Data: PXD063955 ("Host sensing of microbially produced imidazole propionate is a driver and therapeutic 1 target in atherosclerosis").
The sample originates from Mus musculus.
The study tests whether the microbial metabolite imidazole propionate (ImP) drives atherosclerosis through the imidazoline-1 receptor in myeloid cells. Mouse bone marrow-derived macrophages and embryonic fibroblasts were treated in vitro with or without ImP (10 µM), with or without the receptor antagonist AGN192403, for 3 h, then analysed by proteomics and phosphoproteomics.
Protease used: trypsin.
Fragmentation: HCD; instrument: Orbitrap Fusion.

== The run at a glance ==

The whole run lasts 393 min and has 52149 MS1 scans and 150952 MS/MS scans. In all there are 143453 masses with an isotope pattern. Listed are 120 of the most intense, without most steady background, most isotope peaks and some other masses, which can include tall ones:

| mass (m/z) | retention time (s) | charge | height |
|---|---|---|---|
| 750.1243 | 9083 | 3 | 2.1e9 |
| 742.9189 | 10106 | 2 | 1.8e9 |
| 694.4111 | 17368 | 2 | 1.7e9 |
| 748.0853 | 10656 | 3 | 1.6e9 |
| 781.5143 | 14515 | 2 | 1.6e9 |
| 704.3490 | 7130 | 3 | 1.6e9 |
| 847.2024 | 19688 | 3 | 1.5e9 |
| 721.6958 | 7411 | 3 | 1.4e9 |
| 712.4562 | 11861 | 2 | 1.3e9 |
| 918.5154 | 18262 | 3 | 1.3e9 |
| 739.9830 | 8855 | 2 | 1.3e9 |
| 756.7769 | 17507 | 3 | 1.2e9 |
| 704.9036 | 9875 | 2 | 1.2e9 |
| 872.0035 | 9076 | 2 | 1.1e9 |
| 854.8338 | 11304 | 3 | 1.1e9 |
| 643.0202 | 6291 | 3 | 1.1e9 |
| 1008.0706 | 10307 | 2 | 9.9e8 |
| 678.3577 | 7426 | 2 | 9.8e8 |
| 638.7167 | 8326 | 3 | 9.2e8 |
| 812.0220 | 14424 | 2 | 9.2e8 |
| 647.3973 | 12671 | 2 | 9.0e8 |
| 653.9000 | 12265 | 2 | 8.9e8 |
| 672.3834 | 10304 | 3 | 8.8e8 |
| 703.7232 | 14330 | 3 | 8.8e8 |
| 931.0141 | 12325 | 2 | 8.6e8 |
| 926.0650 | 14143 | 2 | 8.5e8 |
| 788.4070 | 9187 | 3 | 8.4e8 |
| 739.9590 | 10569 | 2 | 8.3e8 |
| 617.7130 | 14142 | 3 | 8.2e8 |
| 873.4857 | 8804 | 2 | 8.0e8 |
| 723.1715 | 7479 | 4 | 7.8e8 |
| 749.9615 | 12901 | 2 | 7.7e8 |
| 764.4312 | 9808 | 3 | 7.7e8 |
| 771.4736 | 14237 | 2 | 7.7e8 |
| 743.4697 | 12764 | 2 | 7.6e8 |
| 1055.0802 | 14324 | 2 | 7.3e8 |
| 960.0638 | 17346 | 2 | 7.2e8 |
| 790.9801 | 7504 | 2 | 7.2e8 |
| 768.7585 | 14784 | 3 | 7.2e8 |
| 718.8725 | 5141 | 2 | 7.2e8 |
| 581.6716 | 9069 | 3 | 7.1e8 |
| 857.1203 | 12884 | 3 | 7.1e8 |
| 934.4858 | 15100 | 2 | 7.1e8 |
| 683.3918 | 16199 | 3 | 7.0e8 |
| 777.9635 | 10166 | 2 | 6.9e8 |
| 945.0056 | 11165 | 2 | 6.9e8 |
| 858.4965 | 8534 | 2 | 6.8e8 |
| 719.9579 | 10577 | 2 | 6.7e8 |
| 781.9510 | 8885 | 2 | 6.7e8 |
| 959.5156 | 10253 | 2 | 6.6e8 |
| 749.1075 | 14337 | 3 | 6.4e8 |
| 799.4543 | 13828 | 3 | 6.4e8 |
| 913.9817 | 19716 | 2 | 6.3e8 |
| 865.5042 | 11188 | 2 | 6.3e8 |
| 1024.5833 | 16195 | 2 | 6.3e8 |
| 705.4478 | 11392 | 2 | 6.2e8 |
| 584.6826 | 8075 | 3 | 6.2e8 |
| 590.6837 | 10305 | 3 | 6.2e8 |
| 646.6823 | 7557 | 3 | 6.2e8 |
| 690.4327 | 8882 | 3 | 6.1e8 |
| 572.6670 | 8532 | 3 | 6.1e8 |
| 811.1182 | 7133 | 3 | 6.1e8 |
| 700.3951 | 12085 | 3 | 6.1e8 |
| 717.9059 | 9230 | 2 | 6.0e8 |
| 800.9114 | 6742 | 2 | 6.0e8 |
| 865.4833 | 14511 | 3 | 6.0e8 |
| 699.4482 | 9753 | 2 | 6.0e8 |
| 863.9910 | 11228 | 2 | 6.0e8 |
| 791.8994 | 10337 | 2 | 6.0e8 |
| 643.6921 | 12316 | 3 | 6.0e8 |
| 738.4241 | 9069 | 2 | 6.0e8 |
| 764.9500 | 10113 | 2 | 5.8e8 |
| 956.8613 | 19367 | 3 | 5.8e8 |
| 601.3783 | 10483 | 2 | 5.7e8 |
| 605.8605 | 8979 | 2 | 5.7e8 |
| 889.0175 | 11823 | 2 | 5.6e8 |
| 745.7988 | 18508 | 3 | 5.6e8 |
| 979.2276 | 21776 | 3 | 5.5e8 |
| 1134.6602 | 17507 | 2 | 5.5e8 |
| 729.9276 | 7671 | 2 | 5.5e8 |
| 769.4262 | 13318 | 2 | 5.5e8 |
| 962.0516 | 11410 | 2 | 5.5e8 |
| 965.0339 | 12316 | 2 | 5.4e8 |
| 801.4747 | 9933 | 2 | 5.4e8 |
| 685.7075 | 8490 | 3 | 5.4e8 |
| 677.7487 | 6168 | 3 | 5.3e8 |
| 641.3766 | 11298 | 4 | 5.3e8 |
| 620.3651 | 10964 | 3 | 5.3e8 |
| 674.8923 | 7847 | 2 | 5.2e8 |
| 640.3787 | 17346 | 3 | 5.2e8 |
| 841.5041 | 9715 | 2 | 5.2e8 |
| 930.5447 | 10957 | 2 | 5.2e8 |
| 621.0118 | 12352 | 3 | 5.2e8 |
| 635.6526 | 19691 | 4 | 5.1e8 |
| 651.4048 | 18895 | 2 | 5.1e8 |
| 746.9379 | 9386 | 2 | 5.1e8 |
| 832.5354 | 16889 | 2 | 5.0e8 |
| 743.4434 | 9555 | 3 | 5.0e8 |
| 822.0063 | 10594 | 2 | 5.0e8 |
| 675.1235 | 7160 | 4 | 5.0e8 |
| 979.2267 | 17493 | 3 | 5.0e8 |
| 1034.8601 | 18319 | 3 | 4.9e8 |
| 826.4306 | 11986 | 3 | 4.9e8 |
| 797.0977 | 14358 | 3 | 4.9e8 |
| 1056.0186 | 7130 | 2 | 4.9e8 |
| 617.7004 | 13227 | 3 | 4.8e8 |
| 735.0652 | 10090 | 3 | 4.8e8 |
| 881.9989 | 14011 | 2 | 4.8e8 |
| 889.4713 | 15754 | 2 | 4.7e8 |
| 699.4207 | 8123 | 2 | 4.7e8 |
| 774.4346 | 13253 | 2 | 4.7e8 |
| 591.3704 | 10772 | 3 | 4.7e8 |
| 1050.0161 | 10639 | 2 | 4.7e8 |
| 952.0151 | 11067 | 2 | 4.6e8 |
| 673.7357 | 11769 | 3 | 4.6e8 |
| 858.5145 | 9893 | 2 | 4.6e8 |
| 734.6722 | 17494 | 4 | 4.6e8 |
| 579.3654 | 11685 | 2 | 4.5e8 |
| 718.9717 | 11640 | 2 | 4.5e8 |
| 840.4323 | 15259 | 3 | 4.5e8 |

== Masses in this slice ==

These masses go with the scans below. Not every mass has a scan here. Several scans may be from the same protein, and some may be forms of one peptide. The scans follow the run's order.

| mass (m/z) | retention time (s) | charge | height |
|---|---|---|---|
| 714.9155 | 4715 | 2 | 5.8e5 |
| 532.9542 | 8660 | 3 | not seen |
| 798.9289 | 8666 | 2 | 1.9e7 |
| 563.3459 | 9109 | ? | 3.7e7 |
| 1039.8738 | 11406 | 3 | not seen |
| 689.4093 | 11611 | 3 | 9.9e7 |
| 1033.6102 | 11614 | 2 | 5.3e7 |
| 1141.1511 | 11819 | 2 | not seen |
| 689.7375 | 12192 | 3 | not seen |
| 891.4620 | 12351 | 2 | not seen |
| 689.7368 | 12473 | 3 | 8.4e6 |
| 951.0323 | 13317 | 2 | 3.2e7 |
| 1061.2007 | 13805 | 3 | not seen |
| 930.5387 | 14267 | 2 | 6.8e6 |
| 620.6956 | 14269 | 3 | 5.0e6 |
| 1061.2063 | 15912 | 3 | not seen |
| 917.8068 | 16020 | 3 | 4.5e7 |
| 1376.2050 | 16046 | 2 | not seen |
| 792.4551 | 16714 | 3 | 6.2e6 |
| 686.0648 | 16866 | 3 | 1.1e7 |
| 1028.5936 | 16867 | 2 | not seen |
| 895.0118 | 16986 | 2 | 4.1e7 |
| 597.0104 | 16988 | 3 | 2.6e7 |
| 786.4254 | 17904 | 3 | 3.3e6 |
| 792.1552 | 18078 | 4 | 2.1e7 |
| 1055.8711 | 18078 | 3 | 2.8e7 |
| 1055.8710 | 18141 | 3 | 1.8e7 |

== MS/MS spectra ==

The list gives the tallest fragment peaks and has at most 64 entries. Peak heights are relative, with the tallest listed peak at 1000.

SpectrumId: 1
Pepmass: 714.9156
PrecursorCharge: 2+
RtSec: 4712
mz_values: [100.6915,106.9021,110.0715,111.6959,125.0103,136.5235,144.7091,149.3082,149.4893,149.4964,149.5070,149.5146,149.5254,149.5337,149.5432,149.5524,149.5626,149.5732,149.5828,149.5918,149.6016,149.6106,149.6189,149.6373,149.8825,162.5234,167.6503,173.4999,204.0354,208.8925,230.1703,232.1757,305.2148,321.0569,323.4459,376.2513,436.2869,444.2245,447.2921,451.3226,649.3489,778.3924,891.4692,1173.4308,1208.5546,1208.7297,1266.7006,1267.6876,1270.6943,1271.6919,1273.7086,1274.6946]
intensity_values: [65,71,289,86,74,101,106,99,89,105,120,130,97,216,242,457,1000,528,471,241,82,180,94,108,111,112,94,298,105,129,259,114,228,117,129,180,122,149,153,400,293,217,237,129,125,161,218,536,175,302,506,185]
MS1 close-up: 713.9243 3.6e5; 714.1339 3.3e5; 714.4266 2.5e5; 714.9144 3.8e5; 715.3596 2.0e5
Possible peptides: {"(+304.21)-AASDELSK(+304.21)": "high"}
Annotation:
- y1+, 451.3226
- b1+, 376.2513
- b2+, 447.2921
- b4+, 649.3489
- b5+, 778.3924
- b6+, 891.4692
- whole tag, 305.2148

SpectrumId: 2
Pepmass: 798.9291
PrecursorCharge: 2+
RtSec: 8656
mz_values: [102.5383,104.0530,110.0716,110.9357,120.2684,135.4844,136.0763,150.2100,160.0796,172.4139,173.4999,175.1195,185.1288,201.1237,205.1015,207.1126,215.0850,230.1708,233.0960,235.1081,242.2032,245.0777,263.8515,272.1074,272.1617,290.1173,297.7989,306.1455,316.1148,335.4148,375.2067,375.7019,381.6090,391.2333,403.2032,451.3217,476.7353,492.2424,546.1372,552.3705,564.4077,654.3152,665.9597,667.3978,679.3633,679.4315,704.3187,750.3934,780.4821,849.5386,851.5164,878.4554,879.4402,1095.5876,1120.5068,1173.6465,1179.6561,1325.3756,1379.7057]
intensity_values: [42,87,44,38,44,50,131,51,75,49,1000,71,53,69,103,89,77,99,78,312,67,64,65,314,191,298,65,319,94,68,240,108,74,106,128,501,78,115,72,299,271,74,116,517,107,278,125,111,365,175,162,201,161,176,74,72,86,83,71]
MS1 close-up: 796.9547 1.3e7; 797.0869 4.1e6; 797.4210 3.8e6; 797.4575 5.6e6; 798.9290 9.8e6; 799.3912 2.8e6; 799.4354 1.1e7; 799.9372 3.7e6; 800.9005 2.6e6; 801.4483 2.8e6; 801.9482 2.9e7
Possible peptides: {"MTGLVDEAIDTK(+304.21)": "very high"}
Annotation:
- y1+, 451.3217
- y2+, 552.3705
- y3+, 667.3978
- y4+, 780.4821
- y5+, 851.5164
- y7+, 1095.5876
- b2+, 233.0960
- b3+, 290.1173
- b4+, 403.2032
- b2-H2O+, 215.0850
- b3-H2O+, 272.1074
- a2+, 205.1015
- a4+, 375.2067
- int. TGL, 272.1617
- int. DEA, 316.1148
- immonium M, 104.0530

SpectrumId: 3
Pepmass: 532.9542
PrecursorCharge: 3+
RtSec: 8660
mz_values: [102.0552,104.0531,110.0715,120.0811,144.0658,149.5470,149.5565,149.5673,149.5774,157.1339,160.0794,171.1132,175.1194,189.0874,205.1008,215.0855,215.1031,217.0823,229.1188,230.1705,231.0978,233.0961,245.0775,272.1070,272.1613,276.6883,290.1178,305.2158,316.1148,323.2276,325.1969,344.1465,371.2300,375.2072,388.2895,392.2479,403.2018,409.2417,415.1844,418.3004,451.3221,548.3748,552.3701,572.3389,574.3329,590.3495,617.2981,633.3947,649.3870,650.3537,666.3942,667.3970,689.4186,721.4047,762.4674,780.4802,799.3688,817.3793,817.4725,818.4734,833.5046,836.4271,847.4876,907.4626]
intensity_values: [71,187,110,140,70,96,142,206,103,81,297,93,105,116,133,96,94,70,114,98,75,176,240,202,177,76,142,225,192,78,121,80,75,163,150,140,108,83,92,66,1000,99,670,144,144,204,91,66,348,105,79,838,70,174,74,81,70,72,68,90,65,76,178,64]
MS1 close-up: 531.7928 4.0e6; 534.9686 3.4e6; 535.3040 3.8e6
Same neutral mass as scan 2, in a different charge state and at about the same time. Recurring here: that scan's b2+, b3+, b4+, y1+, y2+, y3+ and y4+.
Possible peptides: {"MTGLVDEAIDTK(+304.21)": "very high"}
Annotation:
- y1+, 451.3221
- y2+, 552.3701
- y2++, 276.6883
- y3+, 667.3970
- y4+, 780.4802
- b2+, 233.0961
- b3+, 290.1178
- b4+, 403.2018
- b6+, 617.2981
- b8+, 817.3793
- y3-H2O+, 649.3870
- y3-H2O++, 325.1969
- y4-H2O+, 762.4674
- y5-H2O+, 833.5046
- b2-H2O+, 215.0855
- b3-H2O+, 272.1070
- b8-H2O+, 799.3688
- a2+, 205.1008
- a4+, 375.2072
- int. GL, 171.1132
- int. DT-CO, 189.0874
- int. VD, 215.1031
- int. DT, 217.0823
- int. ID, 229.1188
- int. DE, 245.0775
- int. TGL, 272.1613
- int. DEA, 316.1148
- int. VDE, 344.1465
- int. TGLV, 371.2300
- int. VDEA, 415.1844
- immonium E, 102.0552
- immonium M, 104.0531
- whole tag, 305.2158

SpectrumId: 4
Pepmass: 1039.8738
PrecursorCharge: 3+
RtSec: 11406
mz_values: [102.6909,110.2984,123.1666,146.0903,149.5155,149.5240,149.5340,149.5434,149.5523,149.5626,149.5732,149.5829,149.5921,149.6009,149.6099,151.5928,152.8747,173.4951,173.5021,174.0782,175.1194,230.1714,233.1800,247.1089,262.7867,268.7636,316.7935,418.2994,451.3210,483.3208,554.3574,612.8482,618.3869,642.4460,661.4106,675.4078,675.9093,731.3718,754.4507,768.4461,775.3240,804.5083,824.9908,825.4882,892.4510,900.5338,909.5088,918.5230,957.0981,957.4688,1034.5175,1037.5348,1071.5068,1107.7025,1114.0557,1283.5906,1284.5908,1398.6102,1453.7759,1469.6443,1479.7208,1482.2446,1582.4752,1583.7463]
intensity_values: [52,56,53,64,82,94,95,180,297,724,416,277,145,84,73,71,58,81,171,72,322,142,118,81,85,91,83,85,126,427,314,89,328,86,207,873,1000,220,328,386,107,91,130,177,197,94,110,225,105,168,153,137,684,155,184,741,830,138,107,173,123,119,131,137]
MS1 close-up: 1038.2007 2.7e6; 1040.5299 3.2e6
Possible peptides: {"(+304.21)-K(+304.21)IDAAQNWLADPN(+0.98)GGPEGEEQIR": "very high"}
Annotation:
- y1+, 175.1194
- y6+, 731.3718
- y8+, 957.4688
- y10+, 1071.5068
- y12+, 1283.5906
- y13+, 1398.6102
- y14+, 1469.6443
- b3++, 483.3208
- b5+, 1107.7025
- b5++, 554.3574
- b6++, 618.3869
- b7++, 675.4078
- b8++, 768.4461
- b9++, 824.9908
- b11-NH3++, 909.5088
- b7++ isotope, 675.9093
- b9++ isotope, 825.4882
- y12+ isotope, 1284.5908

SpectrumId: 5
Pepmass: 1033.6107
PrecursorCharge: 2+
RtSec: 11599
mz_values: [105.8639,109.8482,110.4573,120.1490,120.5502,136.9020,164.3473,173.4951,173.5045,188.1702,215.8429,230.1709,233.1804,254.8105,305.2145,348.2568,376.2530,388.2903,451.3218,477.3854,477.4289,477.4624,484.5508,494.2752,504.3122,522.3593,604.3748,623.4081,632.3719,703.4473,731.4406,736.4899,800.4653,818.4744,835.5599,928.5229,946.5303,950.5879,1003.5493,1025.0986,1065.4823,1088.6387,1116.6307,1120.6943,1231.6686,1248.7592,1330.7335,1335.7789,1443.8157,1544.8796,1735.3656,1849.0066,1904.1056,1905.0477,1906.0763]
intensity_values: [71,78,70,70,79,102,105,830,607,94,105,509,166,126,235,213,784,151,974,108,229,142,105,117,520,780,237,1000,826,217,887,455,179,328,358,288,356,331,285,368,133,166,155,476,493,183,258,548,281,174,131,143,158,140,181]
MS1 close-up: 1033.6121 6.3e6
Possible peptides: {"(+304.21)-AQQVSQGLDVLTAK(+304.21)": "very high"}
Annotation:
- y1+, 451.3218
- y2+, 522.3593
- y3+, 623.4081
- y4+, 736.4899
- y5+, 835.5599
- y6+, 950.5879
- y8+, 1120.6943
- y9+, 1248.7592
- y10+, 1335.7789
- b1+, 376.2530
- b2+, 504.3122
- b3+, 632.3719
- b4+, 731.4406
- b5+, 818.4744
- b6+, 946.5303
- b7+, 1003.5493
- b8+, 1116.6307
- b9+, 1231.6686
- b10+, 1330.7335
- b11+, 1443.8157
- b12+, 1544.8796
- b5-H2O+, 800.4653
- b6-H2O+, 928.5229
- a1+, 348.2568
- a3+, 604.3748
- a4+, 703.4473
- a8+, 1088.6387
- precursor-NH3++, 1025.0986
- whole tag, 305.2145

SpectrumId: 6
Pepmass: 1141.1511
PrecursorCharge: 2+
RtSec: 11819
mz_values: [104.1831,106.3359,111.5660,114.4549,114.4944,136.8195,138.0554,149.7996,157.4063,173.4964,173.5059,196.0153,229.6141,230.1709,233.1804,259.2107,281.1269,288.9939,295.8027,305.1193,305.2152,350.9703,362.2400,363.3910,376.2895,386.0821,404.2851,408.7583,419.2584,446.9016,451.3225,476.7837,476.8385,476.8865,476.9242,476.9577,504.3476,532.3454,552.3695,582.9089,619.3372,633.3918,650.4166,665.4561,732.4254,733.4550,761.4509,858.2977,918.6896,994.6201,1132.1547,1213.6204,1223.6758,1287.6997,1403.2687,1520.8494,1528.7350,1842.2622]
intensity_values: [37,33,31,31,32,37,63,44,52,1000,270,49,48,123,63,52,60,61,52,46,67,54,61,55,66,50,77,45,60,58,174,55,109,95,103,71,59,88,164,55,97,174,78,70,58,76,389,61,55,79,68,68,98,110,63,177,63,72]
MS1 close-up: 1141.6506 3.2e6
Possible peptides: {"(+304.21)-GGLTQPSINDSLEITK(+304.21)": "very high"}
Annotation:
- y1+, 451.3225
- y2+, 552.3695
- y3+, 665.4561
- y6+, 994.6201
- y8+, 1223.6758
- y11+, 1520.8494
- b1+, 362.2400
- b2+, 419.2584
- b3+, 532.3454
- b4+, 633.3918
- b5+, 761.4509
- b10+, 1287.6997
- a3+, 504.3476
- a5+, 733.4550
- precursor-H2O++, 1132.1547
- whole tag, 305.2152

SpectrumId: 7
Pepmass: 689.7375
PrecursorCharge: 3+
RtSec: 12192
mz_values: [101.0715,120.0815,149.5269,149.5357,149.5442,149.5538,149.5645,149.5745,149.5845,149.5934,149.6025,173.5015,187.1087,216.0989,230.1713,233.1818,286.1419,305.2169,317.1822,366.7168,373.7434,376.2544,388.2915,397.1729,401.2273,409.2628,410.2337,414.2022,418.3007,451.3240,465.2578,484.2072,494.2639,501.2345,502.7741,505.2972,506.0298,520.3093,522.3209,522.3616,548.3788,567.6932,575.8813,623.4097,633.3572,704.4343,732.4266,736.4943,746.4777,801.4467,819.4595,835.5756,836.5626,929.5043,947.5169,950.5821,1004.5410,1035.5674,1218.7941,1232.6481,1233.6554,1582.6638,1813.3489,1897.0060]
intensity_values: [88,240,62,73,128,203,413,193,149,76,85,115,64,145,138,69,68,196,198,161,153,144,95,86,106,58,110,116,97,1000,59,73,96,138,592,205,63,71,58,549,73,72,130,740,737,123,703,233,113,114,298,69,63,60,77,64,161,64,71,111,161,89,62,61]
Against scan 5, the neutral mass is about 0.98 Da heavier. The peaks in common include scan 5's b1+, y1+, y2+, y3+ and y4+. Moved by the same mass: that scan's b2+ to 505.2972, b3+ to 633.3572, b4+ to 732.4266, b5+ to 819.4595, b6+ to 947.5169.
Possible peptides: {"(+304.21)-AQ(+0.98)QVSQGLDVLTAK(+304.21)": "very high"}
Annotation:
- y1+, 451.3240
- y2+, 522.3616
- y3+, 623.4097
- y4+, 736.4943
- b1+, 376.2544
- b2+, 505.2972
- b3+, 633.3572
- b4+, 732.4266
- b5+, 819.4595
- b6+, 947.5169
- b7+, 1004.5410
- b9+, 1232.6481
- b5-H2O+, 801.4467
- b6-H2O+, 929.5043
- a4+, 704.4343
- int. VS, 187.1087
- int. SQ, 216.0989
- int. GLD, 286.1419
- int. QGLD, 414.2022
- immonium Q, 101.0715
- whole tag, 305.2169
- b9+ isotope, 1233.6554

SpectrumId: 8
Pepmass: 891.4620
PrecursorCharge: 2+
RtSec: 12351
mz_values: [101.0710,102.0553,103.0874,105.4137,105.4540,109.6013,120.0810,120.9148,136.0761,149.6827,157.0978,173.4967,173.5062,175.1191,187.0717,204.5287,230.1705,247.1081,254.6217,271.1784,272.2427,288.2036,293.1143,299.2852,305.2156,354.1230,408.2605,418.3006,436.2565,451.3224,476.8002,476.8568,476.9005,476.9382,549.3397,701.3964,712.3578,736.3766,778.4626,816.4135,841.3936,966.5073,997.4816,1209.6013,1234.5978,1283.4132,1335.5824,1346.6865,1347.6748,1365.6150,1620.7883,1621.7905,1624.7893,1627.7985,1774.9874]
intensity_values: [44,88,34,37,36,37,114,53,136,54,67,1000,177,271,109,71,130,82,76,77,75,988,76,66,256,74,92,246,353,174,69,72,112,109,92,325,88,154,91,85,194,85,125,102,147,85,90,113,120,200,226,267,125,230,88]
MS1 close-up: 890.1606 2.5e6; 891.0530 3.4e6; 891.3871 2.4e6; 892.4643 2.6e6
Possible peptides: {"(+304.21)-MLGQMTDQVADLR": "very high"}
Annotation:
- y1+, 175.1191
- y2+, 288.2036
- y6+, 701.3964
- y7+, 816.4135
- y12+, 1346.6865
- b1+, 436.2565
- b2+, 549.3397
- b6+, 966.5073
- b8+, 1209.6013
- y2-NH3+, 271.1784
- a1+, 408.2605
- immonium Q, 101.0710
- whole tag, 305.2156

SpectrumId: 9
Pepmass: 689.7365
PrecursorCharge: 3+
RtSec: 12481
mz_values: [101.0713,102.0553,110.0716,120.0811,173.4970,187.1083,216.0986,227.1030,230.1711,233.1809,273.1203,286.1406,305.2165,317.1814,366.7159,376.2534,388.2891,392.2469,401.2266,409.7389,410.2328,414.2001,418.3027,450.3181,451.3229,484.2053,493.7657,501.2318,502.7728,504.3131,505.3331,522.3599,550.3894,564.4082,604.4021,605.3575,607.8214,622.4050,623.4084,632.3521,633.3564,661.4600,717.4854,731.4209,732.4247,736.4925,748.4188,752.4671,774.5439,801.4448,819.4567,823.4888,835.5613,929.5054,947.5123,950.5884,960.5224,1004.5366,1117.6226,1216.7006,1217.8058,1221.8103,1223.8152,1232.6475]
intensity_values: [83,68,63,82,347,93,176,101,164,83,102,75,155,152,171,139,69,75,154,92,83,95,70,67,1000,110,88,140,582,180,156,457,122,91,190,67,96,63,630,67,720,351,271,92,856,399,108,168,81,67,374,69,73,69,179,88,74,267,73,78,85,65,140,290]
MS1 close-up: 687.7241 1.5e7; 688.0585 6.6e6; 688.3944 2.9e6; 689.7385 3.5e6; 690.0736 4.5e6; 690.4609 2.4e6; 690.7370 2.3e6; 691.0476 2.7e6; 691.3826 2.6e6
Same precursor as scan 7, but 5 min later. A modification may sit on another residue here, which would move the fragments between the two sites. Recurring here: that scan's b5+, b6+, b7+, b9+, y1+, y2+, y3+ and y4+.
Possible peptides: {"(+304.21)-AQQ(+0.98)VSQGLDVLTAK(+304.21)": "very high"}
Annotation:
- y1+, 451.3229
- y2+, 522.3599
- y3+, 623.4084
- y4+, 736.4925
- y5+, 835.5613
- y6+, 950.5884
- b1+, 376.2534
- b2+, 504.3131
- b3+, 633.3564
- b4+, 732.4247
- b5+, 819.4567
- b6+, 947.5123
- b7+, 1004.5366
- b8+, 1117.6226
- b9+, 1232.6475
- y2-NH3+, 505.3331
- b5-H2O+, 801.4448
- b6-H2O+, 929.5054
- a3+, 605.3575
- int. VS, 187.1083
- int. SQ, 216.0986
- int. SQG, 273.1203
- int. GLD, 286.1406
- int. QGLD, 414.2001
- immonium Q, 101.0713
- whole tag, 305.2165

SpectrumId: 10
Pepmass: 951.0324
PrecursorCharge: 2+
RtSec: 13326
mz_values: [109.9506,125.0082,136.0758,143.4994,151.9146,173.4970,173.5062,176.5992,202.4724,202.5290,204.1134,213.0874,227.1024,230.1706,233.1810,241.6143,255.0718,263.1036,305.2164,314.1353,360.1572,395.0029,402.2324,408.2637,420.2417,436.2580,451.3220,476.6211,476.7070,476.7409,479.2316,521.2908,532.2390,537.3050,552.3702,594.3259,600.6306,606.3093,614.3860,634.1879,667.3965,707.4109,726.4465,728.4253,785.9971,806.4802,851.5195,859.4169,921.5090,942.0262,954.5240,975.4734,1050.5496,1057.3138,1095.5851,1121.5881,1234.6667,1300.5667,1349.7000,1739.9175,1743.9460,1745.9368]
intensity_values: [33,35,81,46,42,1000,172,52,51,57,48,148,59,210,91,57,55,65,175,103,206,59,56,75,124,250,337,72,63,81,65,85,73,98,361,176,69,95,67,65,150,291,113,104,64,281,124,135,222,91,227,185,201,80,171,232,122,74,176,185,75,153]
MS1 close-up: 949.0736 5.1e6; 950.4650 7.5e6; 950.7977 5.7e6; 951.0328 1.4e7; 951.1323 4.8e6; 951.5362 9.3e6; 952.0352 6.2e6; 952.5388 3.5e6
Compared with scan 2, this peptide measures about 304.21 Da heavier. Shared peaks include scan 2's y1+, y2+, y3+, y5+ and y7+. Moved by the same mass: that scan's b2+ to 537.3050, b3+ to 594.3259, b4+ to 707.4109.
Possible peptides: {"(+304.21)-MTGLVDEAIDTK(+304.21)": "very high"}
Annotation:
- y1+, 451.3220
- y2+, 552.3702
- y3+, 667.3965
- y5+, 851.5195
- y7+, 1095.5851
- b1+, 436.2580
- b2+, 537.3050
- b3+, 594.3259
- b4+, 707.4109
- b5+, 806.4802
- b6+, 921.5090
- b7+, 1050.5496
- b8+, 1121.5881
- b9+, 1234.6667
- b10+, 1349.7000
- a1+, 408.2637
- precursor-H2O++, 942.0262
- whole tag, 305.2164

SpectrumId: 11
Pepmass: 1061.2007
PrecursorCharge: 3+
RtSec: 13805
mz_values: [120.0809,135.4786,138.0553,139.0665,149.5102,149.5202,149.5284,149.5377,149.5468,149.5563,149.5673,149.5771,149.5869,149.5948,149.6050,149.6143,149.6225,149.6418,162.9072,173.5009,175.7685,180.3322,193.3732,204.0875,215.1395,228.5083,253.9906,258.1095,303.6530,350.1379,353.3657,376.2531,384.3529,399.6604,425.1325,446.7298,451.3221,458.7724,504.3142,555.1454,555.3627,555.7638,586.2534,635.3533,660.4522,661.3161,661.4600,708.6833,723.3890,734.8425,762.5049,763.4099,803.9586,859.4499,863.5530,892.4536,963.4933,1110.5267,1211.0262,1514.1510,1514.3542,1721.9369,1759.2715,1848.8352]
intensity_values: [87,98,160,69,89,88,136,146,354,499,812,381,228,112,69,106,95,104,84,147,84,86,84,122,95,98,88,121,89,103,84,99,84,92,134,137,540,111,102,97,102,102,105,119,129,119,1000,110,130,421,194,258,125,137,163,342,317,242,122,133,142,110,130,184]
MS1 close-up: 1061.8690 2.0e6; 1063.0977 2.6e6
Possible peptides: {"(+304.21)-AQMQEAM(+15.99)TQEVSDVFSDTTTPIK(+304.21)": "very high"}
Annotation:
- y1+, 451.3221
- y3+, 661.4600
- y4+, 762.5049
- y5+, 863.5530
- b1+, 376.2531
- b2+, 504.3142
- b3+, 635.3533
- b4+, 763.4099
- b5+, 892.4536
- b6+, 963.4933
- b7+, 1110.5267
- int. FSD, 350.1379
- immonium F, 120.0809

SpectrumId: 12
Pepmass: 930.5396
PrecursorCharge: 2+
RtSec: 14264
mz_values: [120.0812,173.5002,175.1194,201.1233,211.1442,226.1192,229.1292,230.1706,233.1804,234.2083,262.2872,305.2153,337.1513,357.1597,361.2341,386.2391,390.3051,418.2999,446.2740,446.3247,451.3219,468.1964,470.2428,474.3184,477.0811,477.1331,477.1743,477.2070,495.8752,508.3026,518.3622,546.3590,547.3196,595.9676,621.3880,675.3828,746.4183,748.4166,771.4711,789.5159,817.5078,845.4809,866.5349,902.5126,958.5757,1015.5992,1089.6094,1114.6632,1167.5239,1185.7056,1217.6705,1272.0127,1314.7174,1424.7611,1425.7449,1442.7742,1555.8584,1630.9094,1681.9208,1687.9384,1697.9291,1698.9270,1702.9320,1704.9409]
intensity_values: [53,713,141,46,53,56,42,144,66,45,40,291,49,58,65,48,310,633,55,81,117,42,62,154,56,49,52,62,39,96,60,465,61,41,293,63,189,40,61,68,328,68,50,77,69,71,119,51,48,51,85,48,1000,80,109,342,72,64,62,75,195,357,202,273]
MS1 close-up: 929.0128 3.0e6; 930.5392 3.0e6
Possible peptides: {"(+304.21)-IQPQMLVAGATSIAR": "very high"}
Annotation:
- y1+, 175.1194
- y4+, 446.2740
- y5+, 547.3196
- y7+, 675.3828
- y8+, 746.4183
- y9+, 845.4809
- y10+, 958.5757
- y11+, 1089.6094
- y12+, 1217.6705
- y13+, 1314.7174
- y14+, 1442.7742
- b1+, 418.2999
- b2+, 546.3590
- b4+, 771.4711
- b5+, 902.5126
- b6+, 1015.5992
- b7+, 1114.6632
- b8+, 1185.7056
- y2-NH3+, 229.1292
- y14-H2O+, 1424.7611
- y14-NH3+, 1425.7449
- a1+, 390.3051
- a2+, 518.3622
- int. SI, 201.1233
- int. QP, 226.1192
- int. PQM, 357.1597
- int. PQML, 470.2428
- whole tag, 305.2153

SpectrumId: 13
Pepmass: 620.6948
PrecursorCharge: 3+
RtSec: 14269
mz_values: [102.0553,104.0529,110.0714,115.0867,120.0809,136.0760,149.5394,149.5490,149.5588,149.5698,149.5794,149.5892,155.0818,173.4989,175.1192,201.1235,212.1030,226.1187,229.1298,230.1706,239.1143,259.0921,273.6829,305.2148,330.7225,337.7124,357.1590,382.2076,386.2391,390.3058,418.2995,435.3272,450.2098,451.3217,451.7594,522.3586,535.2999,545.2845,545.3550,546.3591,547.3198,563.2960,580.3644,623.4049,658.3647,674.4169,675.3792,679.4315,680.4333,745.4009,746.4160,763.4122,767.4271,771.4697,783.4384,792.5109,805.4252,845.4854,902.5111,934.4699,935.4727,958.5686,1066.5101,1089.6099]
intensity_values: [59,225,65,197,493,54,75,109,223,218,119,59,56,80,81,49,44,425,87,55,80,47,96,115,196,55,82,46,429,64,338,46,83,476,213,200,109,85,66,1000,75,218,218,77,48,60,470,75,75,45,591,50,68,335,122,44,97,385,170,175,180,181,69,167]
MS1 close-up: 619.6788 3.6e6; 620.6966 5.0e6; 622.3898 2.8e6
Same neutral mass as scan 12, in a different charge state and at about the same time. The peaks in common include that scan's b5+, y1+, y5+, y7+, y8+, y9+, y10+ and y11+.
Possible peptides: {"(+304.21)-IQPQMLVAGATSIAR": "very high"}
Annotation:
- y1+, 175.1192
- y5+, 547.3198
- y7+, 675.3792
- y8+, 746.4160
- y9+, 845.4854
- y10+, 958.5686
- y11+, 1089.6099
- b1+, 418.2995
- b2+, 546.3591
- b4+, 771.4697
- b5+, 902.5111
- y2-NH3+, 229.1298
- a1+, 390.3058
- int. PQM, 357.1590
- immonium M, 104.0529
- whole tag, 305.2148

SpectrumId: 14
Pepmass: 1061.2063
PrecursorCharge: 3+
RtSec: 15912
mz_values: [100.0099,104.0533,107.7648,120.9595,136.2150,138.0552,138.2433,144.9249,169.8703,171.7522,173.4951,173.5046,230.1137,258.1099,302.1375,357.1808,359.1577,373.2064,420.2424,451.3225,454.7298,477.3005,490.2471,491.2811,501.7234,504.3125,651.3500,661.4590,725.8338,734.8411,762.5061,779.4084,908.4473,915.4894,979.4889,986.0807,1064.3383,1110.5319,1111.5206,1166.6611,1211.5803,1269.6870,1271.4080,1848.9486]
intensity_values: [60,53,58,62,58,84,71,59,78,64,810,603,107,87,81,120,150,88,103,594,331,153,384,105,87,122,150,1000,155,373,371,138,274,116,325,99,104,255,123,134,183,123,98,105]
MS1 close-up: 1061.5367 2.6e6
Same precursor as scan 11, but 35 min later. A modification may sit on another residue here, which would move the fragments between the two sites. The peaks in common include scan 11's b2+, b7+, y1+, y3+ and y4+.
Possible peptides: {"(+304.21)-AQM(+15.99)QEAMTQEVSDVFSDTTTPIK(+304.21)": "very high"}
Annotation:
- y1+, 451.3225
- y3+, 661.4590
- y4+, 762.5061
- y8+, 1166.6611
- b2+, 504.3125
- b3+, 651.3500
- b4+, 779.4084
- b5+, 908.4473
- b6+, 979.4889
- b7+, 1110.5319
- b8+, 1211.5803
- b6-CH4SO+, 915.4894
- int. TQ, 230.1137
- int. QE, 258.1099
- int. VSD, 302.1375
- int. QEV, 357.1808
- int. TQE, 359.1577
- immonium M, 104.0533

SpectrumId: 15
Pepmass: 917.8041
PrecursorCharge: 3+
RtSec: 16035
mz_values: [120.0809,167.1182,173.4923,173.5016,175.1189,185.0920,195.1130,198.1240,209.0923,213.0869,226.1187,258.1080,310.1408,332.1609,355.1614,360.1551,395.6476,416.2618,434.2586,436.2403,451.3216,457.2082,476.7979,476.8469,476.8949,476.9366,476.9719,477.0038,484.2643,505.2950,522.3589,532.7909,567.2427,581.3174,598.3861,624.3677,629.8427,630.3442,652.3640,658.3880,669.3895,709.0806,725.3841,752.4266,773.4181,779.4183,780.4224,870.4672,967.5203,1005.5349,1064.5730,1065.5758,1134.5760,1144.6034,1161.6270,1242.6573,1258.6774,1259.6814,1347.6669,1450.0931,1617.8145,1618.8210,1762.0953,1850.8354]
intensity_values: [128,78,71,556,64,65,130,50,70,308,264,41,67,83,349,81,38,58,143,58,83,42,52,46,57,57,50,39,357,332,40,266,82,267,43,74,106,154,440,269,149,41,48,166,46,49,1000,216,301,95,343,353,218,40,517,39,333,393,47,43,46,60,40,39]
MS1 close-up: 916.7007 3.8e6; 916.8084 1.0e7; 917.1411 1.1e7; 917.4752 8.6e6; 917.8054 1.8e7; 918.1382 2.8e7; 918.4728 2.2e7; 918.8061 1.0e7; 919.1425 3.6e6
Possible peptides: {"(+304.21)-EAFQPQEPDFPPPPPDLEQLR": "very high"}
Annotation:
- y1+, 175.1189
- y3+, 416.2618
- y5+, 658.3880
- y6+, 773.4181
- y7+, 870.4672
- y8+, 967.5203
- y8++, 484.2643
- y9+, 1064.5730
- y9++, 532.7909
- y10+, 1161.6270
- y10++, 581.3174
- y11+, 1258.6774
- y11++, 629.8427
- y14+, 1617.8145
- b1+, 434.2586
- b2+, 505.2950
- b3+, 652.3640
- b4+, 780.4224
- b6+, 1005.5349
- b7+, 1134.5760
- y10-NH3+, 1144.6034
- a3+, 624.3677
- a4+, 752.4266
- int. PP-CO, 167.1182
- int. PD-CO, 185.0920
- int. PP, 195.1130
- int. QP-CO, 198.1240
- int. PD, 213.0869
- int. QP, 226.1187
- int. QE, 258.1080
- int. PPD, 310.1408
- int. PQE, 355.1614
- int. PDF, 360.1551
- int. PDFP, 457.2082
- int. PQEPD, 567.2427
- immonium F, 120.0809
- y11++ isotope, 630.3442
- y9+ isotope, 1065.5758
- y11+ isotope, 1259.6814
- y14+ isotope, 1618.8210

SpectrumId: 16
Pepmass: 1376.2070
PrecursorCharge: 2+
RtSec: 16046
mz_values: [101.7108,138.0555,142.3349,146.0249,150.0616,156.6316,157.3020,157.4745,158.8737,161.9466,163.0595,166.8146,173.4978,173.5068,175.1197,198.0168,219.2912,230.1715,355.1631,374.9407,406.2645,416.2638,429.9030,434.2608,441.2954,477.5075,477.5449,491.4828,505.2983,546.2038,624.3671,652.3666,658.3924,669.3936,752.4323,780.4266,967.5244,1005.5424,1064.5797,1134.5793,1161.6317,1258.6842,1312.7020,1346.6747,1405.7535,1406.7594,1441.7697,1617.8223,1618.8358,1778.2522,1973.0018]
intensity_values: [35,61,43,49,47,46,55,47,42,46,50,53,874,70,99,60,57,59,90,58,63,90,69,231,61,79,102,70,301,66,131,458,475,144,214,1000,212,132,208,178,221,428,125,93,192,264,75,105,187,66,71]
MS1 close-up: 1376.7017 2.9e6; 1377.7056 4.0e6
The same neutral mass as scan 15, at another charge and at about the same time. Shared peaks include that scan's y1+, y3+, y5+, y8+, y9+, y10+, y11+ and y14+.
Possible peptides: {"(+304.21)-EAFQPQEPDFPPPPPDLEQLR": "very high"}
Annotation:
- y1+, 175.1197
- y3+, 416.2638
- y5+, 658.3924
- y8+, 967.5244
- y9+, 1064.5797
- y10+, 1161.6317
- y11+, 1258.6842
- y12+, 1405.7535
- y14+, 1617.8223
- b1+, 434.2608
- b2+, 505.2983
- b3+, 652.3666
- b4+, 780.4266
- b6+, 1005.5424
- b7+, 1134.5793
- b9+, 1346.6747
- a1+, 406.2645
- a3+, 624.3671
- a4+, 752.4323
- int. PQE, 355.1631
- y12+ isotope, 1406.7594
- y14+ isotope, 1618.8358

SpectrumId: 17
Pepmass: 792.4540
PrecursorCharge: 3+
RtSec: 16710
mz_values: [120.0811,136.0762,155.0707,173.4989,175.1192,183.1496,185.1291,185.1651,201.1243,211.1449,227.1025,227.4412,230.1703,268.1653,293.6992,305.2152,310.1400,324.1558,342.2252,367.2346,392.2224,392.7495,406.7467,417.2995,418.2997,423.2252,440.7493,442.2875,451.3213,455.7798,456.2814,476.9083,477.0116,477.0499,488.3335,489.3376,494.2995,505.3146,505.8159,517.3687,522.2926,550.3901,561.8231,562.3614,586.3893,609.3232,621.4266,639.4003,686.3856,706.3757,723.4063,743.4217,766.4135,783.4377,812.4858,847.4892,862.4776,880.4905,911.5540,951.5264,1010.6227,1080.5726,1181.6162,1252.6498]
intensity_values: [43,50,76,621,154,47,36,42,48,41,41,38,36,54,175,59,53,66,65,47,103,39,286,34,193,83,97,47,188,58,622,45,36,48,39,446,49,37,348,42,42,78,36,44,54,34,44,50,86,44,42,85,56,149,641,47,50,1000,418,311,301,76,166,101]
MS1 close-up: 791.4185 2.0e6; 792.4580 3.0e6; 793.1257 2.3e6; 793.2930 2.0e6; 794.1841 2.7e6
Possible peptides: {"(+304.21)-LAPPEVVIATEAPPPSLVDR": "very high"}
Annotation:
- y1+, 175.1192
- y6+, 686.3856
- y7+, 783.4377
- y7++, 392.2224
- y8+, 880.4905
- y8++, 440.7493
- y9+, 951.5264
- y10+, 1080.5726
- y11+, 1181.6162
- y12+, 1252.6498
- b1+, 418.2997
- b2+, 489.3376
- b3+, 586.3893
- b5+, 812.4858
- b6+, 911.5540
- b7+, 1010.6227
- y7-NH3+, 766.4135
- y8-H2O+, 862.4776
- int. IA, 185.1291
- int. SL, 201.1243
- int. PE, 227.1025
- int. PPE, 324.1558
- int. PPEV, 423.2252
- int. PPSLV, 494.2995
- int. PPEVV, 522.2926
- int. PPSLVD, 609.3232
- whole tag, 305.2152

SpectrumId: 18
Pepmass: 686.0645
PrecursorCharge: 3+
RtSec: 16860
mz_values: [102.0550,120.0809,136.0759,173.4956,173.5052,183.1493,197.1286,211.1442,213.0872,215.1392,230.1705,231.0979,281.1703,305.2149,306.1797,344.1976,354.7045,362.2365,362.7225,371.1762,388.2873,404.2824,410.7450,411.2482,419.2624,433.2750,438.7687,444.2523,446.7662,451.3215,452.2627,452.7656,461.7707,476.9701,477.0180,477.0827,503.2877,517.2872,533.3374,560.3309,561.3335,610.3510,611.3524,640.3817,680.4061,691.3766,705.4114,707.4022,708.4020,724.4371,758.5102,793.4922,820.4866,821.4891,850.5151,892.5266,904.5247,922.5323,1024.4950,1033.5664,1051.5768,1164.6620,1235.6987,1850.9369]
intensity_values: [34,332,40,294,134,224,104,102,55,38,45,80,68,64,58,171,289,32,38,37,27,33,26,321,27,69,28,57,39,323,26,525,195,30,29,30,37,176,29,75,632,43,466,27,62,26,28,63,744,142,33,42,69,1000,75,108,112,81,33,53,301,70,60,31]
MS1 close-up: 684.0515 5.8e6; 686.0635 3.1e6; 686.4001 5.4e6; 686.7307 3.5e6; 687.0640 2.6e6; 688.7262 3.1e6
Possible peptides: {"(+304.21)-GAQFLTELAPLC(+57.02)K(+304.21)": "very high"}
Annotation:
- y1+, 451.3215
- y2+, 611.3524
- y2++, 306.1797
- y3+, 724.4371
- y3++, 362.7225
- y4++, 411.2482
- y5+, 892.5266
- y5++, 446.7662
- b1+, 362.2365
- b2+, 433.2750
- b3+, 561.3335
- b4+, 708.4020
- b5+, 821.4891
- b6+, 922.5323
- b7+, 1051.5768
- b8+, 1164.6620
- b9+, 1235.6987
- b4-NH3+, 691.3766
- b6-H2O+, 904.5247
- b7-H2O+, 1033.5664
- a3+, 533.3374
- a4+, 680.4061
- a5+, 793.4922
- int. PL-CO, 183.1493
- int. LT-H2O, 197.1286
- int. PL, 211.1442
- int. TE-H2O, 213.0872
- int. LT, 215.1392
- int. TE, 231.0979
- int. PLC(+57.02), 371.1762
- immonium E, 102.0550
- immonium F, 120.0809
- whole tag, 305.2149

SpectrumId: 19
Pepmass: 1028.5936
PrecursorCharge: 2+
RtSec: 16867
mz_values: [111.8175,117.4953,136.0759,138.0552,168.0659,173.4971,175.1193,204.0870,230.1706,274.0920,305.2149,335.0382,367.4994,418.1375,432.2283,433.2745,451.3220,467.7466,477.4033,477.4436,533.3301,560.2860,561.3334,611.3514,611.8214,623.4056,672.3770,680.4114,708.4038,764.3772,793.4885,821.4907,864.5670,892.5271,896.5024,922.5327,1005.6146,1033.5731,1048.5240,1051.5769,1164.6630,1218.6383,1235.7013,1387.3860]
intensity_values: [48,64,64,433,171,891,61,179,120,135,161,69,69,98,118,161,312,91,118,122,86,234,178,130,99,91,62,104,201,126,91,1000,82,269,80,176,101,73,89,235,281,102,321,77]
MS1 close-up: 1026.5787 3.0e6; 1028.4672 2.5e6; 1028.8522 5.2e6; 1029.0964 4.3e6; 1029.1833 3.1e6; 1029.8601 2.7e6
The same neutral mass as scan 18, at another charge and at about the same time. Shared peaks include that scan's b5+, b6+, b7+, b8+, b9+, y1+, y2+ and y5+.
Possible peptides: {"(+304.21)-GAQFLTELAPLC(+57.02)K(+304.21)": "very high"}
Annotation:
- y1+, 451.3220
- y2+, 611.3514
- y5+, 892.5271
- y6+, 1005.6146
- b2+, 433.2745
- b3+, 561.3334
- b4+, 708.4038
- b5+, 821.4907
- b6+, 922.5327
- b7+, 1051.5769
- b8+, 1164.6630
- b9+, 1235.7013
- b7-H2O+, 1033.5731
- a4+, 680.4114
- a5+, 793.4885
- whole tag, 305.2149

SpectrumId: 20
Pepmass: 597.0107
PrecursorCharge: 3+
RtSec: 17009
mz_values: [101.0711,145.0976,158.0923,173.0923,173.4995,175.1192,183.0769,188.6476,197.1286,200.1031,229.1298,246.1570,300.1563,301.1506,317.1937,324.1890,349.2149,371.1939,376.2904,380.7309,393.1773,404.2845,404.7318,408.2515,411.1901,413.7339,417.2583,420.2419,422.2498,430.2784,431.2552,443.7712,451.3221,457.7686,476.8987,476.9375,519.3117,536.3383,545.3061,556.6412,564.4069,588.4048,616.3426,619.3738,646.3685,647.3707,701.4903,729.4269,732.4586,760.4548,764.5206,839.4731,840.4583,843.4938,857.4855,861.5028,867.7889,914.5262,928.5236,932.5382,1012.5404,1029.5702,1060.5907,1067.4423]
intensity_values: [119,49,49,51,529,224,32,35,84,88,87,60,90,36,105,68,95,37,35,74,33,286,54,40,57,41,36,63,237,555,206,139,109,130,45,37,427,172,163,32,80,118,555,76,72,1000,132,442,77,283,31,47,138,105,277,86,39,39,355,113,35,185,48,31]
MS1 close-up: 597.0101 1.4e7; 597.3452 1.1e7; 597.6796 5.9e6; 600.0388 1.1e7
Possible peptides: {"(+304.21)-VDQLTAQLADLAAR": "very high"}
Annotation:
- y1+, 175.1192
- y2+, 246.1570
- y3+, 317.1937
- y4+, 430.2784
- y5+, 545.3061
- y6+, 616.3426
- y7+, 729.4269
- y8+, 857.4855
- y9+, 928.5236
- y10+, 1029.5702
- b1+, 404.2845
- b2+, 519.3117
- b3+, 647.3707
- b4+, 760.4548
- b5+, 861.5028
- b6+, 932.5382
- b7+, 1060.5907
- y1-NH3+, 158.0923
- y2-NH3+, 229.1298
- y8-H2O+, 839.4731
- y8-NH3+, 840.4583
- y8-H2O++, 420.2419
- y10-NH3+, 1012.5404
- b5-H2O+, 843.4938
- b6-H2O+, 914.5262
- a1+, 376.2904
- a3+, 619.3738
- a4+, 732.4586
- int. TA-CO, 145.0976
- int. TA, 173.0923
- int. AQ, 200.1031
- int. LAD, 300.1563
- int. TAQ, 301.1506
- int. ADLA, 371.1939
- immonium Q, 101.0711

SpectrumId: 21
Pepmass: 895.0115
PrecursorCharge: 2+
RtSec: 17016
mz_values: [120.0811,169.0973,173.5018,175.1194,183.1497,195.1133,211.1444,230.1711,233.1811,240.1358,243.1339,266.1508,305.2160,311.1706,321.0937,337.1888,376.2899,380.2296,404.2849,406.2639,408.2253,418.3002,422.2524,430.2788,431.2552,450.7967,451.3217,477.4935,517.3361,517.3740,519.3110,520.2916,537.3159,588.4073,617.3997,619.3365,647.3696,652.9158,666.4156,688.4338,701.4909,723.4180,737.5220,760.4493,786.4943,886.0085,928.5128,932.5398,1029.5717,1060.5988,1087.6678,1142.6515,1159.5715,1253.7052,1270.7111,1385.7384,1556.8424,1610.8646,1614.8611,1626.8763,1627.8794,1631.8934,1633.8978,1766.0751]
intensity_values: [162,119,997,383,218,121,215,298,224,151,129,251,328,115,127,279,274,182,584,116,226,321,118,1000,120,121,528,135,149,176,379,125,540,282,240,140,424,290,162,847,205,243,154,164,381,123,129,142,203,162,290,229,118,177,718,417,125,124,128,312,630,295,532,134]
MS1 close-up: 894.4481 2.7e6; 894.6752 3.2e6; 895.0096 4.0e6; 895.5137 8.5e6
The same neutral mass as scan 20, at another charge and at about the same time. Recurring here: that scan's b2+, b3+, b4+, b6+, b7+, y1+, y4+ and y10+.
Possible peptides: {"(+304.21)-VDQLTAQLADLAAR": "very high"}
Annotation:
- y1+, 175.1194
- y4+, 430.2788
- y10+, 1029.5717
- y11+, 1142.6515
- y12+, 1270.7111
- y13+, 1385.7384
- b1+, 404.2849
- b2+, 519.3110
- b3+, 647.3696
- b4+, 760.4493
- b6+, 932.5398
- b7+, 1060.5988
- a1+, 376.2899
- precursor-H2O++, 886.0085
- whole tag, 305.2160
Probable second peptide in the scan: (+304.21)-K(+304.21)PAAGLSAAPVPPAAAPLLDFSSDSVPPAPR [z=4] - y5+ 537.3159, y7+ 723.4180, y11+ 1159.5715, b13+ 1766.0751

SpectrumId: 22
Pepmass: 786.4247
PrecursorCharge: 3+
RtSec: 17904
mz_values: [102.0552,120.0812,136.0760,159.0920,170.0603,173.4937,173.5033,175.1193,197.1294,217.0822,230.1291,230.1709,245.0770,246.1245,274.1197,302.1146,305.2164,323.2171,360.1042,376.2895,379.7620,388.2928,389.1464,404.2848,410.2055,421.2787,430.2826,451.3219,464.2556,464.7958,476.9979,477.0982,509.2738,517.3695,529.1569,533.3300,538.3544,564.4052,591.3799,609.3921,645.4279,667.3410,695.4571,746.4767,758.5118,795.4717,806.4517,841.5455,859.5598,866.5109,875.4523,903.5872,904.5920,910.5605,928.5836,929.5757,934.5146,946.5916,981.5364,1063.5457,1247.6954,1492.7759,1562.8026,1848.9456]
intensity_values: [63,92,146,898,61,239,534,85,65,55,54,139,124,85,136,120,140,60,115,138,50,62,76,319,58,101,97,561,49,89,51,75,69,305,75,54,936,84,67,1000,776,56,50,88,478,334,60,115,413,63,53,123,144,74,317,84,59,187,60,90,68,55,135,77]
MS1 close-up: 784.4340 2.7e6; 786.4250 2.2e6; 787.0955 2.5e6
Possible peptides: {"(+304.21)-VLQLTSWDEDAWASK(+304.21)": "very high"}
Annotation:
- y1+, 451.3219
- y2+, 538.3544
- y3+, 609.3921
- y4+, 795.4717
- y5+, 866.5109
- y6+, 981.5364
- b1+, 404.2848
- b2+, 517.3695
- b3+, 645.4279
- b4+, 758.5118
- b5+, 859.5598
- b6+, 946.5916
- b8+, 1247.6954
- b11+, 1562.8026
- y3-H2O+, 591.3799
- b5-H2O+, 841.5455
- b6-H2O+, 928.5836
- a1+, 376.2895
- int. DE-CO, 217.0822
- int. DE, 245.0770
- int. SW-CO, 246.1245
- int. SW, 274.1197
- int. WD, 302.1146
- int. DED, 360.1042
- int. SWD, 389.1464
- immonium E, 102.0552
- immonium W, 159.0920
- whole tag, 305.2164

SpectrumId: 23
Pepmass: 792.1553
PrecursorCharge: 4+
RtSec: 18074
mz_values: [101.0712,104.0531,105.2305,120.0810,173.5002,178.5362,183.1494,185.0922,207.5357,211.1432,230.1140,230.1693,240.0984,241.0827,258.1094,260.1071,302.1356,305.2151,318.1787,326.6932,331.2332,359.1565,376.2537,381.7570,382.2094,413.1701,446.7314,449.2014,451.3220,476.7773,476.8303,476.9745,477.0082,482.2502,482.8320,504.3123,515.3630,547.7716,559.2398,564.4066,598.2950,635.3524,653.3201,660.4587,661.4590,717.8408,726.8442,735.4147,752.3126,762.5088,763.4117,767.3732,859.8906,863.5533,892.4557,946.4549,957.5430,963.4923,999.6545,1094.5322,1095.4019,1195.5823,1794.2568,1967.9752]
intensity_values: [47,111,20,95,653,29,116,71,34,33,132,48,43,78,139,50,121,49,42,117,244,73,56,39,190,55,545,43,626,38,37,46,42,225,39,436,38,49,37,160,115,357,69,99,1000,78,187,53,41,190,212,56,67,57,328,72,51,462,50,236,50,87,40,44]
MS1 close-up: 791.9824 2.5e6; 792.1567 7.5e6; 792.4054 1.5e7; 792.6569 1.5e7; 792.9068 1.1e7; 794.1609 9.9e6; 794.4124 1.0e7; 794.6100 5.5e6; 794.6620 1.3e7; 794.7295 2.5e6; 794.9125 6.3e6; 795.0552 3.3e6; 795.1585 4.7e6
Against scan 11, the neutral mass is about 15.99 Da lighter. Recurring here: scan 11's b3+, b4+, b5+, b6+, y1+, y3+, y4+ and y5+. Shifted by that mass: that scan's b7+ to 1094.5322.
Possible peptides: {"(+304.21)-AQMQEAMTQEVSDVFSDTTTPIK(+304.21)": "very high"}
Annotation:
- y1+, 451.3220
- y2+, 564.4066
- y3+, 661.4590
- y3++, 331.2332
- y4+, 762.5088
- y4++, 381.7570
- y5+, 863.5533
- b1+, 376.2537
- b2+, 504.3123
- b3+, 635.3524
- b4+, 763.4117
- b5+, 892.4557
- b6+, 963.4923
- b7+, 1094.5322
- b8+, 1195.5823
- a4+, 735.4147
- int. PI-CO, 183.1494
- int. PI, 211.1432
- int. TQ, 230.1140
- int. QE-H2O, 240.0984
- int. QE, 258.1094
- int. QM, 260.1071
- int. VSD, 302.1356
- int. TQE, 359.1565
- int. SDVF, 449.2014
- immonium Q, 101.0712
- immonium M, 104.0531
- immonium F, 120.0810
- whole tag, 305.2151

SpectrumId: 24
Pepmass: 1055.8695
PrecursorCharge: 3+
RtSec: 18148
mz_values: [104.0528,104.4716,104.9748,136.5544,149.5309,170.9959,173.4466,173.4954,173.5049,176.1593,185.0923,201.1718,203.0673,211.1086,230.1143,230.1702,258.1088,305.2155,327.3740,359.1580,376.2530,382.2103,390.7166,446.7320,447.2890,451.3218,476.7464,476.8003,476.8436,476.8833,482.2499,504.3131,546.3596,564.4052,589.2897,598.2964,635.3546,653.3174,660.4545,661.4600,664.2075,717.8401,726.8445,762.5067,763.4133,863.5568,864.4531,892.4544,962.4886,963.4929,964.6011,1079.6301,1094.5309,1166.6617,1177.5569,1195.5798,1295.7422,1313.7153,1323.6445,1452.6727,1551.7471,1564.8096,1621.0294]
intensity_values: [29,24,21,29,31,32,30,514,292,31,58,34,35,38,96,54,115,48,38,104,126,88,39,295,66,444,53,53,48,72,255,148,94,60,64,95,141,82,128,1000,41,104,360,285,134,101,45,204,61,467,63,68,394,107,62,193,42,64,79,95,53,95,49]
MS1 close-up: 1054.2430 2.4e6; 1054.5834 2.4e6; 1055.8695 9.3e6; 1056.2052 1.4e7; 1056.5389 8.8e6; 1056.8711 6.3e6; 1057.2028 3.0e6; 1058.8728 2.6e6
The same neutral mass as scan 23, in a different charge state. Shared peaks include scan 23's b6+, b7+, b8+, y1+, y2+, y3+, y4+ and y5+.
Possible peptides: {"(+304.21)-AQMQEAMTQEVSDVFSDTTTPIK(+304.21)": "very high"}
Annotation:
- y1+, 451.3218
- y2+, 564.4052
- y3+, 661.4600
- y4+, 762.5067
- y5+, 863.5568
- y6+, 964.6011
- y7+, 1079.6301
- y8+, 1166.6617
- b1+, 376.2530
- b2+, 504.3131
- b3+, 635.3546
- b4+, 763.4133
- b5+, 892.4544
- b6+, 963.4929
- b7+, 1094.5309
- b8+, 1195.5798
- b9+, 1323.6445
- b10+, 1452.6727
- b11+, 1551.7471
- b8-H2O+, 1177.5569
- int. SD, 203.0673
- int. TQ, 230.1143
- int. QE, 258.1088
- int. TQE, 359.1580
- immonium M, 104.0528
- whole tag, 305.2155

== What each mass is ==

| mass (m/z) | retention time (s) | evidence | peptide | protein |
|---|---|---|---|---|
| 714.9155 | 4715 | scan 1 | (+304.21)-AASDELSK(+304.21) | Vcl |
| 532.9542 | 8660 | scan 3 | MTGLVDEAIDTK(+304.21) | Vcl |
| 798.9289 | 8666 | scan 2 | MTGLVDEAIDTK(+304.21) | Vcl |
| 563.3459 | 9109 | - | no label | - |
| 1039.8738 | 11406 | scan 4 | (+304.21)-K(+304.21)IDAAQNWLADPN(+0.98)GGPEGEEQIR | Vcl |
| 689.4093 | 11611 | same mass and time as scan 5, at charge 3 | (+304.21)-AQQVSQGLDVLTAK(+304.21) | Vcl |
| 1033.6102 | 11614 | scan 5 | (+304.21)-AQQVSQGLDVLTAK(+304.21) | Vcl |
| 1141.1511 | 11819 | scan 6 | (+304.21)-GGLTQPSINDSLEITK(+304.21) | Cdc27 |
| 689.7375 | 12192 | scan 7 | (+304.21)-AQ(+0.98)QVSQGLDVLTAK(+304.21) | Vcl |
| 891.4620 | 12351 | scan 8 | (+304.21)-MLGQMTDQVADLR | Vcl |
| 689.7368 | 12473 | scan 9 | (+304.21)-AQQ(+0.98)VSQGLDVLTAK(+304.21) | Vcl |
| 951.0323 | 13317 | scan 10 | (+304.21)-MTGLVDEAIDTK(+304.21) | Vcl |
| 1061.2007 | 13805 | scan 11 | (+304.21)-AQMQEAM(+15.99)TQEVSDVFSDTTTPIK(+304.21) | Vcl |
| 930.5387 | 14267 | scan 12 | (+304.21)-IQPQMLVAGATSIAR | Vcl |
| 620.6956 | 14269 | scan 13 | (+304.21)-IQPQMLVAGATSIAR | Vcl |
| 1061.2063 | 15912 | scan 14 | (+304.21)-AQM(+15.99)QEAMTQEVSDVFSDTTTPIK(+304.21) | Vcl |
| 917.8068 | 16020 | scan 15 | (+304.21)-EAFQPQEPDFPPPPPDLEQLR | Vcl |
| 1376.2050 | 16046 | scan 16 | (+304.21)-EAFQPQEPDFPPPPPDLEQLR | Vcl |
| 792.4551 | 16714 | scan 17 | (+304.21)-LAPPEVVIATEAPPPSLVDR | Abitram |
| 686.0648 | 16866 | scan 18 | (+304.21)-GAQFLTELAPLC(+57.02)K(+304.21) | Abitram |
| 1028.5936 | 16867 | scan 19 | (+304.21)-GAQFLTELAPLC(+57.02)K(+304.21) | Abitram |
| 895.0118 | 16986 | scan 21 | (+304.21)-VDQLTAQLADLAAR | Vcl |
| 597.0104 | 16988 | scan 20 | (+304.21)-VDQLTAQLADLAAR | Vcl |
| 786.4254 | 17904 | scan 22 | (+304.21)-VLQLTSWDEDAWASK(+304.21) | Vcl |
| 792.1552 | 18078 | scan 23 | (+304.21)-AQMQEAMTQEVSDVFSDTTTPIK(+304.21) | Vcl |
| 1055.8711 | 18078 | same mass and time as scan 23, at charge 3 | (+304.21)-AQMQEAMTQEVSDVFSDTTTPIK(+304.21) | Vcl |
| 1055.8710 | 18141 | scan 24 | (+304.21)-AQMQEAMTQEVSDVFSDTTTPIK(+304.21) | Vcl |

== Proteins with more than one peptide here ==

- Scans 1, 2, 3, 4, 5, 7, 8, 9, 10, 11, 12, 13, 14, 15, 16, 20, 21, 22, 23 and 24: 10 peptides of Vinculin (Vcl, Q64727). These scans cover residues 247-261, 327-339, 353-366, 387-409, 548-561, 585-607, 709-720, 744-758, 785-792 and 833-853 of its 1066 residues.
- Scans 17, 18 and 19: 2 peptides of Protein Abitram (Abitram, Q80ZQ9). These scans cover residues 11-30 and 100-112 of its 193 residues.